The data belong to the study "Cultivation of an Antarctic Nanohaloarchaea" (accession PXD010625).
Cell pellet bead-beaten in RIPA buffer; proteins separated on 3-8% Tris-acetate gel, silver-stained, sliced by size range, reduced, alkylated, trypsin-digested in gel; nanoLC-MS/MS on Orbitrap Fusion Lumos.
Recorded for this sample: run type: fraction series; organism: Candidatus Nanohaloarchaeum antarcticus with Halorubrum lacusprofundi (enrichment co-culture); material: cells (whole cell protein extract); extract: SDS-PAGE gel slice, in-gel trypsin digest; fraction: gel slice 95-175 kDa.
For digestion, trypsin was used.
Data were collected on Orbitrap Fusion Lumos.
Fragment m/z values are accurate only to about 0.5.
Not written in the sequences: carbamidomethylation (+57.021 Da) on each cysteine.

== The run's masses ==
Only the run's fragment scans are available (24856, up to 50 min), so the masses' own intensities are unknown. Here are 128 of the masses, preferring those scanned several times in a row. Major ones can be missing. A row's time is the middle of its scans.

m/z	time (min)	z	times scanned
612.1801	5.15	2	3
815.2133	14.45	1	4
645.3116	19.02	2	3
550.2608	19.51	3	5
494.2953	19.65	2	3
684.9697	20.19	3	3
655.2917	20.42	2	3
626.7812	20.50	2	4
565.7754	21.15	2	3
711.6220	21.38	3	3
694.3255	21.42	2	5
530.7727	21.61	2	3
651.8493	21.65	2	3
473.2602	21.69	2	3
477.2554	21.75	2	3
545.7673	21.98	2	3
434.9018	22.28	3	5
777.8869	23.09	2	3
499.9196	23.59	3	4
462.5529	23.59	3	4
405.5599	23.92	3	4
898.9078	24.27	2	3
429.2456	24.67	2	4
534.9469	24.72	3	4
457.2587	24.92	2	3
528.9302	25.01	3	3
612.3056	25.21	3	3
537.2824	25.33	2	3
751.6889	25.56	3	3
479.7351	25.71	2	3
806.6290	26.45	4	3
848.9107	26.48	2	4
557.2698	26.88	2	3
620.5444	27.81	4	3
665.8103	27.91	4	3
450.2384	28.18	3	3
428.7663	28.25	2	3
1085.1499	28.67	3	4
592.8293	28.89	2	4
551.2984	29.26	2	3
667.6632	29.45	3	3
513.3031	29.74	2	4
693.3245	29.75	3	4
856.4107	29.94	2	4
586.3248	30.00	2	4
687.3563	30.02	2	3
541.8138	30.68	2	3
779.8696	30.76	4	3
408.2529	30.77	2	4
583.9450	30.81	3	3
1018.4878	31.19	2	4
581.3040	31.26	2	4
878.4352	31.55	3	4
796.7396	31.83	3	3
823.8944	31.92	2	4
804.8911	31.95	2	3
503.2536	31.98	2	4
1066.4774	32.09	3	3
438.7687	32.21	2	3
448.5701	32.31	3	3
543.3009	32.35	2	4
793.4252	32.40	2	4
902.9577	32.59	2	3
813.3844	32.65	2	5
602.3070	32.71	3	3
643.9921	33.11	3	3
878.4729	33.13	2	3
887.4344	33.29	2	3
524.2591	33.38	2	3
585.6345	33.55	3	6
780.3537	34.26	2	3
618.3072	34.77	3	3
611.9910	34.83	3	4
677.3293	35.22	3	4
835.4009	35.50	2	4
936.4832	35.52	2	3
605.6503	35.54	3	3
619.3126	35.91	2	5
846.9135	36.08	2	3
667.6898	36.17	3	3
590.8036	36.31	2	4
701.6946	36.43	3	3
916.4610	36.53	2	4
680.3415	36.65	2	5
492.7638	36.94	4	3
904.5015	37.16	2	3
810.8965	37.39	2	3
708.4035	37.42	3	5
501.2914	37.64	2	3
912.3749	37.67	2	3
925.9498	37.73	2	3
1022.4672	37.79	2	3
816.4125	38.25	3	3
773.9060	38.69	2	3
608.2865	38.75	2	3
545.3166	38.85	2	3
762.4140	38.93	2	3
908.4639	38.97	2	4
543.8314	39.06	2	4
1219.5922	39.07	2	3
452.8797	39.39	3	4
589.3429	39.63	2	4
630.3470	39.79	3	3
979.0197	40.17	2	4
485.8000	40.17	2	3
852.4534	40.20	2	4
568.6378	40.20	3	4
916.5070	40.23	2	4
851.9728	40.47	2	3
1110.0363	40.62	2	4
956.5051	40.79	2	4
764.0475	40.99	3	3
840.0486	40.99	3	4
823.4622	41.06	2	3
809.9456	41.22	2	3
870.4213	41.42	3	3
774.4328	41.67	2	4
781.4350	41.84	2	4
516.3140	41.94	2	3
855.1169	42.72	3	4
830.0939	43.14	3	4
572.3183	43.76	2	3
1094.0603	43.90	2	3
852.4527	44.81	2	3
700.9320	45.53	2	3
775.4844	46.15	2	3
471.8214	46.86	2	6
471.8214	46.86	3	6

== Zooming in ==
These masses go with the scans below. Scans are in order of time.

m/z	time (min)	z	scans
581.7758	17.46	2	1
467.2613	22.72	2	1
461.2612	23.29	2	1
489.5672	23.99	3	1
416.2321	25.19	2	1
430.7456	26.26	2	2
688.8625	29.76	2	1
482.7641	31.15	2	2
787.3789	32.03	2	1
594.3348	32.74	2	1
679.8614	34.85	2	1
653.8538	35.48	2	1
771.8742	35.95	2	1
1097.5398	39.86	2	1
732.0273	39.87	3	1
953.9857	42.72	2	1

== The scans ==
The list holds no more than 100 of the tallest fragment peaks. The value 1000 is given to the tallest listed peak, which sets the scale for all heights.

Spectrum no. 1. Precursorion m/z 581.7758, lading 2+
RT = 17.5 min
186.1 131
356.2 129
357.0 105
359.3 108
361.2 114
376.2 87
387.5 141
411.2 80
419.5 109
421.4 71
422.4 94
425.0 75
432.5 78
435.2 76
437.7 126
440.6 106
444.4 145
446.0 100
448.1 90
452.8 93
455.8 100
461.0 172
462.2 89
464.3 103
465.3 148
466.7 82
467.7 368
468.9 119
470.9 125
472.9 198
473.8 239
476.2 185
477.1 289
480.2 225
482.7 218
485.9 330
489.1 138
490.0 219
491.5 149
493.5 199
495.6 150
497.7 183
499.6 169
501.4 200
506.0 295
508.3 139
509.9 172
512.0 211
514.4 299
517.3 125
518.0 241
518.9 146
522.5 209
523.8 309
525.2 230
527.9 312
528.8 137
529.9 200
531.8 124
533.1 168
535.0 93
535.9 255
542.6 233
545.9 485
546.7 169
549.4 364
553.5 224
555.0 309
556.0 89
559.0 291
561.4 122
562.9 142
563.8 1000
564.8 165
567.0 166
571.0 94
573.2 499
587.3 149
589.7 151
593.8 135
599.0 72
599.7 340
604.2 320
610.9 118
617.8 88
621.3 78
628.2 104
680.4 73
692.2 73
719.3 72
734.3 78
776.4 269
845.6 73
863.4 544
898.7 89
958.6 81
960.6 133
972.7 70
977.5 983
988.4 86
What each peak is: 361.2 is y3 +GER; 517.3 is y5 +GV; 604.2 is y6 +S; 719.3 is y7 +D; 776.4 is y8 +G; 863.4 is y9 +S; 432.5 is y9++; 977.5 is y10 +N; 186.1 is b2 +GK; 444.4 is b5 +NSG; 988.4 is b11; 587.3 is y6-NH3; 573.2 is prec-H2O++
Rank 1: GKNSGDSGVGER [very high, 99%]

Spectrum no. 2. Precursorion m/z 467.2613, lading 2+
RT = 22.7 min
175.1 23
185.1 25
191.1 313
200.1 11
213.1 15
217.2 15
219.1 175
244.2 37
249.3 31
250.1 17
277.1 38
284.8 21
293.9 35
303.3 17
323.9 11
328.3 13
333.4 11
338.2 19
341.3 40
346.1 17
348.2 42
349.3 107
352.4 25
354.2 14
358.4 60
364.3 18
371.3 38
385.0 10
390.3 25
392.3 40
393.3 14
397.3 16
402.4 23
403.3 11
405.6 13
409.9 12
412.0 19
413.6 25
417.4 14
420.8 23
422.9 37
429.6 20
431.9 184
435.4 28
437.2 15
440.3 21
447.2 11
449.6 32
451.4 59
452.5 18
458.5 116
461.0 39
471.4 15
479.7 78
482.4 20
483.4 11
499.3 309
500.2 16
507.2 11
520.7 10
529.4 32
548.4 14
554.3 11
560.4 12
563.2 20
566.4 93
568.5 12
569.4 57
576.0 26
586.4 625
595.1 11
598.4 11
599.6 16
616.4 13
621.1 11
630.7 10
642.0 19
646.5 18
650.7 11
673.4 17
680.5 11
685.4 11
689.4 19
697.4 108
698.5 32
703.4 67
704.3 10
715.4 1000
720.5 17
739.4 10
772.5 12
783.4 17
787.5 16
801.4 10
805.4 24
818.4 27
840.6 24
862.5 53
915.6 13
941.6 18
What each peak is: 402.4 is y3 +VRK; 499.3 is y4 +P; 586.4 is y5 +S; 715.4 is y6 +E; 358.4 is y6++; 862.5 is y7 +F; 431.9 is y7++; 219.1 is b2 +AF; 348.2 is b3 +E; 569.4 is y5-NH3; 697.4 is y6-H2O; 349.3 is y6-H2O++; 191.1 is a2; 458.5 is prec-H2O++; 500.2 is y4 13C; 698.5 is y6-H2O 13C
Rank 1: AFESPVRK [high, 95%]

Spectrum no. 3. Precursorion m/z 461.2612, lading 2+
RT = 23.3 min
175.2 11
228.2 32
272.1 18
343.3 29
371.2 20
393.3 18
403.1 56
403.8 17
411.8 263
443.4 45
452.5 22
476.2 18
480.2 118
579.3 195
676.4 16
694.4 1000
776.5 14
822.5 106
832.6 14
What each peak is: 175.2 is y1 +R; 393.3 is y3 +FA; 480.2 is y4 +S; 579.3 is y5 +V; 694.4 is y6 +D; 822.5 is y7 +K; 411.8 is y7++; 343.3 is b3 +VKD; 452.5 is prec-H2O++
Rank 1: VKDVSFAR [very high, 99%]

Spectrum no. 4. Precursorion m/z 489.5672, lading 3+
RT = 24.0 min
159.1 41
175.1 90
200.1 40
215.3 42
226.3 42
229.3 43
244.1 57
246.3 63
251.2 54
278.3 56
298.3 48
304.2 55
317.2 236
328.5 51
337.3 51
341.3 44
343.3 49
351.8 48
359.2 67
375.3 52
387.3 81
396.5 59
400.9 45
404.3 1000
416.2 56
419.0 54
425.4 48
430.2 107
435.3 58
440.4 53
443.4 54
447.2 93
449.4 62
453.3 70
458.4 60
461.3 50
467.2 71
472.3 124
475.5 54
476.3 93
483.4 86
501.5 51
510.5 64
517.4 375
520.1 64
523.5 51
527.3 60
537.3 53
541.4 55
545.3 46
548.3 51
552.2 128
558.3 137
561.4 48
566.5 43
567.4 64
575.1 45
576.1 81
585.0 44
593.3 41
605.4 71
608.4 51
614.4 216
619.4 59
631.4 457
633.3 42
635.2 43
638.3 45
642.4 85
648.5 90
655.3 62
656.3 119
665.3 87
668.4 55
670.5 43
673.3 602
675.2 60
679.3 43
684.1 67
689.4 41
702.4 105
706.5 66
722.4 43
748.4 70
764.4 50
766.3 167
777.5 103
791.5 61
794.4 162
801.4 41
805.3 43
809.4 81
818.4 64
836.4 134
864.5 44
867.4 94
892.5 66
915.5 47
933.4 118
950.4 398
What each peak is: 175.1 is y1 +R; 246.3 is y2 +A; 317.2 is y3 +A; 404.3 is y4 +S; 517.4 is y5 +I; 631.4 is y6 +N; 794.4 is y7 +Y; 244.1 is b2 +DK; 359.2 is b3 +D; 430.2 is b4 +A; 558.3 is b5 +Q; 673.3 is b6 +D; 836.4 is b7 +Y; 950.4 is b8 +N; 576.1 is b10++ +IS; 387.3 is y4-NH3; 614.4 is y6-NH3; 656.3 is b6-NH3; 933.4 is b8-NH3
Rank 1: DKDAQDYNISAAR [very high, 99%]

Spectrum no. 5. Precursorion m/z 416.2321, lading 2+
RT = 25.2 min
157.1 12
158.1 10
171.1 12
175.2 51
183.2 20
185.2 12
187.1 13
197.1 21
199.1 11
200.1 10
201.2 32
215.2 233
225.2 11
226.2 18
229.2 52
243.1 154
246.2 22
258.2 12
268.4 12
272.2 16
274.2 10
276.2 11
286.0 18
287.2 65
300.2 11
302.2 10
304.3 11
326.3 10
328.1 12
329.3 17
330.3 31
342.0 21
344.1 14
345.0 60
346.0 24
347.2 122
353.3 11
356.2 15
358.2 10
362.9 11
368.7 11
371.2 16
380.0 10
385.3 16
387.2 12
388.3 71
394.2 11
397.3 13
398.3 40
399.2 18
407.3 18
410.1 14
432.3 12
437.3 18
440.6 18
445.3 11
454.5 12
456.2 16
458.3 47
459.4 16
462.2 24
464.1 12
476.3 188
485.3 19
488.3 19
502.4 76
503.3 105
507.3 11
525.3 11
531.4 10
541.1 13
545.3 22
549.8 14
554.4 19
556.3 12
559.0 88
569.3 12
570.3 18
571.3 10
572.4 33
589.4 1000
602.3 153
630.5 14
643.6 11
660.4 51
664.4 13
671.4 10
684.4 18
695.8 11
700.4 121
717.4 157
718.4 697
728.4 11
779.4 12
What each peak is: 175.2 is y1 +R; 246.2 is y2 +A; 347.2 is y3 +T; 476.3 is y4 +E; 589.4 is y5 +L; 718.4 is y6 +E; 243.1 is b2 +IE; 229.2 is y2-NH3; 330.3 is y3-NH3; 458.3 is y4-H2O; 572.4 is y5-NH3; 700.4 is y6-H2O; 215.2 is a2; 459.4 is y4-H2O 13C
Rank 1: IELETAR [high, 95%]

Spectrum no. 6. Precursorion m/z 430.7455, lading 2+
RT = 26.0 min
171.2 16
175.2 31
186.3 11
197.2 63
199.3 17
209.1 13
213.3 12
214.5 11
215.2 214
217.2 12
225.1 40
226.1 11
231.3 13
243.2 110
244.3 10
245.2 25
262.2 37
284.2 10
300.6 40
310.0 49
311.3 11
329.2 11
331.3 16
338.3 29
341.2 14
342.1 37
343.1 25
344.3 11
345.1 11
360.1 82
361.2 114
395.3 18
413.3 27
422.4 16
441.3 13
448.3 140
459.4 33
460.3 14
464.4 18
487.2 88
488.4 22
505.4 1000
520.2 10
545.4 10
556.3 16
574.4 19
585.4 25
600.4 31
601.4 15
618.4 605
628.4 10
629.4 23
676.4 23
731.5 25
What each peak is: 175.2 is y1 +R; 262.2 is y2 +S; 361.2 is y3 +V; 448.3 is y4 +S; 505.4 is y5 +G; 618.4 is y6 +I; 731.5 is y7 +L; 243.2 is b2 +EL; 413.3 is b4 +IG; 245.2 is y2-NH3; 487.2 is y5-H2O; 600.4 is y6-H2O; 225.1 is b2-H2O; 338.3 is b3-H2O; 215.2 is a2
Rank 1: ELIGSVSR [very high, 99%]

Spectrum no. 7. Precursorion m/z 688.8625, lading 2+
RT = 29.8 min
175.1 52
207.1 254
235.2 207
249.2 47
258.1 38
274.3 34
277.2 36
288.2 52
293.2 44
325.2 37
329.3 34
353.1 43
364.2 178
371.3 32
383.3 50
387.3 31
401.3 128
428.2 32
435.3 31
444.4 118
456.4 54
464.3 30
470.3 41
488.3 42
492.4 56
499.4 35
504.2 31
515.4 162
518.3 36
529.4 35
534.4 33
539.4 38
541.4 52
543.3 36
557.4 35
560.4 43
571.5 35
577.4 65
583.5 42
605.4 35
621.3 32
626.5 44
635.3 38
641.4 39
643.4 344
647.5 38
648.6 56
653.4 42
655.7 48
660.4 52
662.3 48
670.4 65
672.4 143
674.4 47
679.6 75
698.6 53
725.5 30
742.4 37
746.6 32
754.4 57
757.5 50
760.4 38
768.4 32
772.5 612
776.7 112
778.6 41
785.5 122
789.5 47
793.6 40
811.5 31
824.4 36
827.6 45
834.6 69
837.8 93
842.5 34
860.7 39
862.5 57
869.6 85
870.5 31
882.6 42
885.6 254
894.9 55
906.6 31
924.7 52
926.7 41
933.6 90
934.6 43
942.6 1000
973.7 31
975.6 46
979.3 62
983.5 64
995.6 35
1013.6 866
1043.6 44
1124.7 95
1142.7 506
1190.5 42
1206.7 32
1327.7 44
What each peak is: 175.1 is y1 +R; 288.2 is y2 +I; 387.3 is y3 +V; 444.4 is y4 +G; 515.4 is y5 +A; 643.4 is y6 +Q; 772.5 is y7 +E; 885.6 is y8 +L; 942.6 is y9 +G; 1013.6 is y10 +A; 1142.7 is y11 +E; 235.2 is b2 +AY; 364.2 is b3 +E; 435.3 is b4 +A; 492.4 is b5 +G; 605.4 is b6 +L; 862.5 is b8 +EQ; 933.6 is b9 +A; 626.5 is y6-NH3; 754.4 is y7-H2O; 924.7 is y9-H2O; 995.6 is y10-H2O; 1124.7 is y11-H2O; 207.1 is a2; 464.3 is a5; 577.4 is a6; 934.6 is b9 13C
Rank 1: AYEAGLEQAGVIR [high, 95%]

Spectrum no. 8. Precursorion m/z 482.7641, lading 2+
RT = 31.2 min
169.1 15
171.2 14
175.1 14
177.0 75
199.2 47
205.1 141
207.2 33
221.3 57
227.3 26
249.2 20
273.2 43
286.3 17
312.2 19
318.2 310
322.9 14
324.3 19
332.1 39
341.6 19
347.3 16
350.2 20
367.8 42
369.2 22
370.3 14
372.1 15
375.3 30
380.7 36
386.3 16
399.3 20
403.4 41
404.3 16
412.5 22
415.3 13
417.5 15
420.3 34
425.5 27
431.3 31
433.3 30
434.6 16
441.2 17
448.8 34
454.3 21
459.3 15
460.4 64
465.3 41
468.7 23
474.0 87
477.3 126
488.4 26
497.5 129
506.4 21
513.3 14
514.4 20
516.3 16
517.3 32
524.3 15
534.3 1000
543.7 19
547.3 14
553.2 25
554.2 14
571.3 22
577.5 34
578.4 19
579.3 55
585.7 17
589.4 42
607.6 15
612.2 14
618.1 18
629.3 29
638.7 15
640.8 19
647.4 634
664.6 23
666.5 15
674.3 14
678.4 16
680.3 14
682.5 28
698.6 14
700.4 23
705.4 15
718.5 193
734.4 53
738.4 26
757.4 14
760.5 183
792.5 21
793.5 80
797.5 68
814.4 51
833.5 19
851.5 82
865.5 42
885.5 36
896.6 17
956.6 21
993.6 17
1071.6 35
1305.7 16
What each peak is: 420.3 is y4; 477.3 is y5 +G; 534.3 is y6 +G; 647.4 is y7 +L; 760.5 is y8 +L; 380.7 is y8++; 454.3 is y9++ +F; 205.1 is b2 +GF; 318.2 is b3 +L; 431.3 is b4 +L; 488.4 is b5 +G; 177.0 is a2; 474.0 is prec-H2O++
Rank 1: GFLLGGTSGR [very high, 99%]

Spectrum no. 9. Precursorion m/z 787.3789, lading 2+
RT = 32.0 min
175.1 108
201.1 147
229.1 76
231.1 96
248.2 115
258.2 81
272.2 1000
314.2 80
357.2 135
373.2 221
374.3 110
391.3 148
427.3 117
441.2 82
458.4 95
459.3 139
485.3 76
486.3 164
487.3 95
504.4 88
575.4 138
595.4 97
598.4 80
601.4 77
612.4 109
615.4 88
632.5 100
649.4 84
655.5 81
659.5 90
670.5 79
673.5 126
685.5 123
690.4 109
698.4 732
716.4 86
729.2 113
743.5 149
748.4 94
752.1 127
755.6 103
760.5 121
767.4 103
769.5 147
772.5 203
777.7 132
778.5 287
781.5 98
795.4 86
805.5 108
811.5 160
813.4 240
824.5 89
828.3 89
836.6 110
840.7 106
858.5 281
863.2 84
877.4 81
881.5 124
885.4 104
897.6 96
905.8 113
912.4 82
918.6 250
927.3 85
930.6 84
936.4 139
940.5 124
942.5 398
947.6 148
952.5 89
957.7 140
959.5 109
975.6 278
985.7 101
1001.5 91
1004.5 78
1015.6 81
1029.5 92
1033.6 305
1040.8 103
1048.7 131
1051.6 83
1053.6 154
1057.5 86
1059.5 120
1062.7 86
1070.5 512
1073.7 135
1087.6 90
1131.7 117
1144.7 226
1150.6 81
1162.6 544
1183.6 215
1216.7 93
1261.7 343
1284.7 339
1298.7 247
What each peak is: 175.1 is y1 +R; 272.2 is y2 +P; 601.4 is y5 +ITD; 698.4 is y6 +P; 813.4 is y7 +D; 942.5 is y8 +E; 1070.5 is y9 +Q; 1183.6 is y10 +I; 1298.7 is y11 +D; 391.3 is b3 +QFD; 504.4 is b4 +I; 795.4 is y7-H2O; 258.2 is b2-H2O; 373.2 is b3-H2O; 486.3 is b4-H2O; 615.4 is b5-NH3; 858.5 is b7-H2O; 1284.7 is b11-H2O; 248.2 is a2; 778.5 is prec-H2O++
Rank 1: QFDIQEDPITDPR [very high, 99%]

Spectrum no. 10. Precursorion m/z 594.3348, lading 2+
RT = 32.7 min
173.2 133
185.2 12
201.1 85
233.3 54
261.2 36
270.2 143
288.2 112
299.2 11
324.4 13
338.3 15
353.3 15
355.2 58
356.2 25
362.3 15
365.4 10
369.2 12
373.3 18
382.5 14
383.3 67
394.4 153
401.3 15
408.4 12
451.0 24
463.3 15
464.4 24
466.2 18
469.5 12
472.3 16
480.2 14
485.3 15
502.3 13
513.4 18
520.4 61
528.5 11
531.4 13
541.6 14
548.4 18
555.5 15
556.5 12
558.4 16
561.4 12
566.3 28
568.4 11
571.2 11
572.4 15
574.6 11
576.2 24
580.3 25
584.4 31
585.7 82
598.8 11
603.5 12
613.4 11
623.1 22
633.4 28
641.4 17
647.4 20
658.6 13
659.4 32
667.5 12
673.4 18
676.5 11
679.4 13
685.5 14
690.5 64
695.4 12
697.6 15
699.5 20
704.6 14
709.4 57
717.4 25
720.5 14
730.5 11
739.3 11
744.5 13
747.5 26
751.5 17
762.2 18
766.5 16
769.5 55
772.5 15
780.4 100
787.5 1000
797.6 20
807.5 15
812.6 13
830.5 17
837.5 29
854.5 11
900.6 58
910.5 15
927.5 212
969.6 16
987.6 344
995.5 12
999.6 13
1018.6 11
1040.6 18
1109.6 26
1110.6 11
What each peak is: 520.4 is y6; 633.4 is y7 +L; 690.5 is y8 +G; 787.5 is y9 +P; 394.4 is y9++; 900.6 is y10 +L; 451.0 is y10++; 987.6 is y11 +S; 201.1 is b2 +SI; 288.2 is b3 +S; 769.5 is y9-H2O; 270.2 is b3-H2O; 383.3 is b4-H2O; 173.2 is a2; 585.7 is prec-H2O++
Rank 1: SISLPGLGTSAGK [very high, 99%]

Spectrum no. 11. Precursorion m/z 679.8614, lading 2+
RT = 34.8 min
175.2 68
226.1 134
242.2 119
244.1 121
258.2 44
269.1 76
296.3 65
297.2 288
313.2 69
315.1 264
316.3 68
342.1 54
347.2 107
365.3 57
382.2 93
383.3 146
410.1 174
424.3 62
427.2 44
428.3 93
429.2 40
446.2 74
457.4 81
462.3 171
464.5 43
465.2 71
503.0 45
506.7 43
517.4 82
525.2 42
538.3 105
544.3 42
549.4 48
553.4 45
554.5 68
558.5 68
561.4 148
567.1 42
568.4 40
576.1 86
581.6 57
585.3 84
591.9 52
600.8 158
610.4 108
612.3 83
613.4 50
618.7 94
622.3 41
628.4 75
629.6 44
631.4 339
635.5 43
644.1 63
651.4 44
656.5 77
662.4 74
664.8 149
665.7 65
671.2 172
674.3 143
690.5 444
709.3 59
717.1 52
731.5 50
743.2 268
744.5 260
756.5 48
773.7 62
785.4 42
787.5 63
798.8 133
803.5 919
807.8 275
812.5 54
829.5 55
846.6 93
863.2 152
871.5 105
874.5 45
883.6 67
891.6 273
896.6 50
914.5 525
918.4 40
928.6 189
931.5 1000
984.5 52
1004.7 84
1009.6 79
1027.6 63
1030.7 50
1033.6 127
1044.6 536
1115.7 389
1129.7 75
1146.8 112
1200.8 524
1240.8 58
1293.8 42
What each peak is: 347.2 is y3 +SLK; 462.3 is y4 +D; 561.4 is y5 +V; 690.5 is y6 +E; 803.5 is y7 +L; 931.5 is y8 +Q; 1044.6 is y9 +L; 1115.7 is y10 +A; 558.5 is y10++; 244.1 is b2 +EN; 315.1 is b3 +A; 428.3 is b4 +L; 242.2 is y2-H2O; 544.3 is y5-NH3; 785.4 is y7-H2O; 457.4 is y8-H2O++; 1027.6 is y9-NH3; 226.1 is b2-H2O; 297.2 is b3-H2O; 538.3 is b5-H2O; 651.4 is b6-H2O; 984.5 is a9; 671.2 is prec-H2O++
Rank 1: ENALQLEVDSLK [very high, 99%]

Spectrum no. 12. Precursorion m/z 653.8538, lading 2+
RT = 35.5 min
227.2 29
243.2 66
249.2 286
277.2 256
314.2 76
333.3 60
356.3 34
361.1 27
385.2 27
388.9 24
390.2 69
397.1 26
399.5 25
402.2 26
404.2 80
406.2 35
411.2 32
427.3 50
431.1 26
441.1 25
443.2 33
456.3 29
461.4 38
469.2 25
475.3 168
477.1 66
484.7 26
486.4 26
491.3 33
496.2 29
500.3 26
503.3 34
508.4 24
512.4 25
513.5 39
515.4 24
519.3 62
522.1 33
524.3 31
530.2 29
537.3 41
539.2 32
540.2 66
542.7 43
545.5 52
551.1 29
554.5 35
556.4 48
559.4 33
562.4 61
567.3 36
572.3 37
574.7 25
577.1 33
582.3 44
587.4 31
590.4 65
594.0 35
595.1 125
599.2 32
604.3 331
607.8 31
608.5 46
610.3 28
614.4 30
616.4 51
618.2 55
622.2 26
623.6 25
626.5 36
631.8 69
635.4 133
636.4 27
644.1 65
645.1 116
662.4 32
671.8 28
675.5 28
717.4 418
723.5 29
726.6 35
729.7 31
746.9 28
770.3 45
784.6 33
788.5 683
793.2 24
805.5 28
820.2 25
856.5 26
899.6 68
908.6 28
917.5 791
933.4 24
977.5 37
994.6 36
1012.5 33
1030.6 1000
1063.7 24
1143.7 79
What each peak is: 333.3 is y3 +GTR; 404.2 is y4 +A; 475.3 is y5 +A; 604.3 is y6 +E; 717.4 is y7 +I; 788.5 is y8 +A; 917.5 is y9 +E; 1030.6 is y10 +L; 1143.7 is y11 +L; 277.2 is b2 +YL; 390.2 is b3 +L; 519.3 is b4 +E; 590.4 is b5 +A; 249.2 is a2; 491.3 is a4; 562.4 is a5; 645.1 is prec-H2O++
Rank 1: YLLEAIEAAGTR [very high, 99%]

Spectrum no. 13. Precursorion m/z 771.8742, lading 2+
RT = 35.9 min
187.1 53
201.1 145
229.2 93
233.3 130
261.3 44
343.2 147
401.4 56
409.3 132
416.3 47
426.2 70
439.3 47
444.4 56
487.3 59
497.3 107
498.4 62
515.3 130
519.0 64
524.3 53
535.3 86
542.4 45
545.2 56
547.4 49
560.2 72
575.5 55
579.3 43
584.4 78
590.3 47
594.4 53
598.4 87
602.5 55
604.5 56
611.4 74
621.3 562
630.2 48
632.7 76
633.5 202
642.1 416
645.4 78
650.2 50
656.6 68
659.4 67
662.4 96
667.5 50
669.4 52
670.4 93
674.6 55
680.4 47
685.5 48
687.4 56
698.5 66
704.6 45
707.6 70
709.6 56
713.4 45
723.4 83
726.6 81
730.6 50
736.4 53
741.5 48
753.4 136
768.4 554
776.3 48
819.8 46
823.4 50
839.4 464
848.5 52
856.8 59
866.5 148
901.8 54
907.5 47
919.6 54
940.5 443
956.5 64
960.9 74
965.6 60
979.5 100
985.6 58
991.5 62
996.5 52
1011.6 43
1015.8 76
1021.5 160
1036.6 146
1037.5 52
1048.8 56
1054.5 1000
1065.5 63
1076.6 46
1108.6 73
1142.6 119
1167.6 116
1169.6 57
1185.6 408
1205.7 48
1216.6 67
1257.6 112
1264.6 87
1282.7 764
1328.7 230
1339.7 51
What each peak is: 409.3 is y3 +YAR; 524.3 is y4 +D; 621.3 is y5 +P; 768.4 is y6 +F; 839.4 is y7 +A; 940.5 is y8 +T; 1054.5 is y9 +N; 1185.6 is y10 +M; 1282.7 is y11 +P; 642.1 is y11++; 261.3 is b2 +FL; 229.2 is y2-NH3; 1036.6 is y9-H2O; 1167.6 is y10-H2O; 1264.6 is y11-H2O; 687.4 is b6-NH3; 233.3 is a2; 991.5 is a9
Rank 1: FLPMNTAFPDYAR [very high, 99%]

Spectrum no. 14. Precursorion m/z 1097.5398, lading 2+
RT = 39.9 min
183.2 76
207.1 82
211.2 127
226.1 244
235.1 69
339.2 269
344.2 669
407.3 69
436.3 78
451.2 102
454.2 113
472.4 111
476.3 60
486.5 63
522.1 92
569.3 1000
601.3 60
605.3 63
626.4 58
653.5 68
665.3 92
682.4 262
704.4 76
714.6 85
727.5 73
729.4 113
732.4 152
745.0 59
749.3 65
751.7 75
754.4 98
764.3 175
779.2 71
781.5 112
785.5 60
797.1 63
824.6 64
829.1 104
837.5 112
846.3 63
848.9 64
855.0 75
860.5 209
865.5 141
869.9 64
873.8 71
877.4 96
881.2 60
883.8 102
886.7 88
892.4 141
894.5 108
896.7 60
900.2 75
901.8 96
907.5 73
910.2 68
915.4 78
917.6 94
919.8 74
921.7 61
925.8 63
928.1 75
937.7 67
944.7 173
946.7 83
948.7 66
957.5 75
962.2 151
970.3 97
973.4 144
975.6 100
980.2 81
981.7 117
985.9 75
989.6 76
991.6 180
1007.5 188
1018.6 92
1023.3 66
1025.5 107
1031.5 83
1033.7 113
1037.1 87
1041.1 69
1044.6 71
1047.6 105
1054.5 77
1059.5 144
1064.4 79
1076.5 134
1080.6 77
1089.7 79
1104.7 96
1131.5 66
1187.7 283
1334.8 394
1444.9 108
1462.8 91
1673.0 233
What each peak is: 344.2 is y3 +PLD; 472.4 is y4 +K; 569.3 is y5 +P; 682.4 is y6 +I; 781.5 is y7 +V; 944.7 is y8 +Y; 1059.5 is y9 +D; 1187.7 is y11 +GA; 1334.8 is y12 +F; 1462.8 is y13 +Q; 1673.0 is y15 +PL; 894.5 is y16++ +D; 235.1 is b2 +AY; 407.3 is b4 +GD; 522.1 is b5 +D; 732.4 is b7 +PL; 860.5 is b8 +Q; 1007.5 is b9 +F; 1064.4 is b10 +G; 1444.9 is y13-H2O; 601.3 is b6-H2O; 989.6 is b9-H2O; 1047.6 is b10-NH3; 207.1 is a2; 704.4 is a7
Rank 1: AYGDDPLQFGADYVIPKPLD [very high, 99%]

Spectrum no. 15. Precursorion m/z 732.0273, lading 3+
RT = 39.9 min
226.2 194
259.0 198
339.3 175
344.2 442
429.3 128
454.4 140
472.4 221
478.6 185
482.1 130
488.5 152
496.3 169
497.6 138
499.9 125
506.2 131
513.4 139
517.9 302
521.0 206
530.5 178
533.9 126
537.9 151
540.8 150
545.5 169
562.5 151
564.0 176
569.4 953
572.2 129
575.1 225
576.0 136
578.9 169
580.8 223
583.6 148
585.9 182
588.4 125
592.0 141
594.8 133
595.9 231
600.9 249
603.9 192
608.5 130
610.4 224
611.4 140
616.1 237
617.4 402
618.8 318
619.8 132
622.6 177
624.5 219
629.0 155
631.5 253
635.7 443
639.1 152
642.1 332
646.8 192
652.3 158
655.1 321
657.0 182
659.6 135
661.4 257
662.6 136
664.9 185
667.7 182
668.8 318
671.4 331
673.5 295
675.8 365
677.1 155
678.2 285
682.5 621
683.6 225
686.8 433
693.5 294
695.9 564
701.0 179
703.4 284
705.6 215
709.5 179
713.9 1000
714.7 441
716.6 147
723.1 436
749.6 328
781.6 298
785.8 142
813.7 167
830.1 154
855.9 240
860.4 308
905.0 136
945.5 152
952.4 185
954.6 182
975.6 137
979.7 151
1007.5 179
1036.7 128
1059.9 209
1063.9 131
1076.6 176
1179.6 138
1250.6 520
Same neutral mass as scan 14, at another charge and at about the same time. Recurring here: scan 14's b8, b9, y3, y4, y5, y6 and y7.
What each peak is: 344.2 is y3 +PLD; 472.4 is y4 +K; 569.4 is y5 +P; 682.5 is y6 +I; 781.6 is y7 +V; 530.5 is y9++ +DY; 860.4 is b8; 1007.5 is b9 +F; 1250.6 is b12 +GAD; 813.7 is b15++ +YVI; 683.6 is y6 13C
Rank 1: AYGDDPLQFGADYVIPKPLD [very high, 98%]

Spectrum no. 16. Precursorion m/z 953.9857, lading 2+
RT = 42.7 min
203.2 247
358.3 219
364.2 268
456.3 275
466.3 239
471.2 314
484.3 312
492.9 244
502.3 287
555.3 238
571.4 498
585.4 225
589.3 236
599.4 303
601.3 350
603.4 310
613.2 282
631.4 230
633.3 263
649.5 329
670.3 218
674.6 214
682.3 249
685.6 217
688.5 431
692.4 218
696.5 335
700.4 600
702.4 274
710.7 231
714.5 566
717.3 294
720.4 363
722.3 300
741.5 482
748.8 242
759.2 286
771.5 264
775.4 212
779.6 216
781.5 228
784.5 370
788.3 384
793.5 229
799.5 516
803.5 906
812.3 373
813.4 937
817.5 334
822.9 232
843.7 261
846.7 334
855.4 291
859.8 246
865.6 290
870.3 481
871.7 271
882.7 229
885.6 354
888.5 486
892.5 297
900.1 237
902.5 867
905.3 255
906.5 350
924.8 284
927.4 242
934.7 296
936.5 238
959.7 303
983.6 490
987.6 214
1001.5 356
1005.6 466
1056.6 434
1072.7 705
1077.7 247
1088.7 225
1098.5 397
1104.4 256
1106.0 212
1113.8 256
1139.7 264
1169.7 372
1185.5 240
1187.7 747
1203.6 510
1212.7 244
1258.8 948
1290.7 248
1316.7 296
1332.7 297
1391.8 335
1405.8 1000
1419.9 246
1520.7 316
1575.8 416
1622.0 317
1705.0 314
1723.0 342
What each peak is: 203.2 is y2 +LA; 688.5 is y6; 803.5 is y7 +D; 902.5 is y8 +V; 1001.5 is y9 +V; 1072.7 is y10 +A; 1187.7 is y11 +D; 1258.8 is y12 +A; 1405.8 is y13 +F; 1622.0 is y15 +SE; 1723.0 is y16 +T; 502.3 is b5; 649.5 is b6 +F; 720.4 is b7 +A; 906.5 is b9 +DA; 1005.6 is b10 +V; 674.6 is b13++ +VDK; 1575.8 is b15 +ID; 1705.0 is b16 +E; 484.3 is b5-H2O; 631.4 is b6-H2O; 702.4 is b7-H2O; 817.5 is b8-H2O; 987.6 is b10-H2O; 692.4 is a7; 888.5 is b9-H2O or y17-H2O++
Rank 1: LATSEFADAVVDKIDELA [very high, 99%]

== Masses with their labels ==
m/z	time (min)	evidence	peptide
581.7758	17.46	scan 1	GKNSGDSGVGER
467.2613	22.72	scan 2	AFESPVRK
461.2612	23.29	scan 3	VKDVSFAR
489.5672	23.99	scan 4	DKDAQDYNISAAR
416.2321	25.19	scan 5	IELETAR
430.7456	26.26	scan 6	ELIGSVSR
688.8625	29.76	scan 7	AYEAGLEQAGVIR
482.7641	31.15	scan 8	GFLLGGTSGR
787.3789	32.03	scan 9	QFDIQEDPITDPR
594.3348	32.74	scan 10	SISLPGLGTSAGK
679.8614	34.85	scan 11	ENALQLEVDSLK
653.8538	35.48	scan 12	YLLEAIEAAGTR
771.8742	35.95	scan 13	FLPMNTAFPDYAR
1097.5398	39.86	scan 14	AYGDDPLQFGADYVIPKPLD
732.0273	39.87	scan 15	AYGDDPLQFGADYVIPKPLD
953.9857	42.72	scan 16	LATSEFADAVVDKIDELA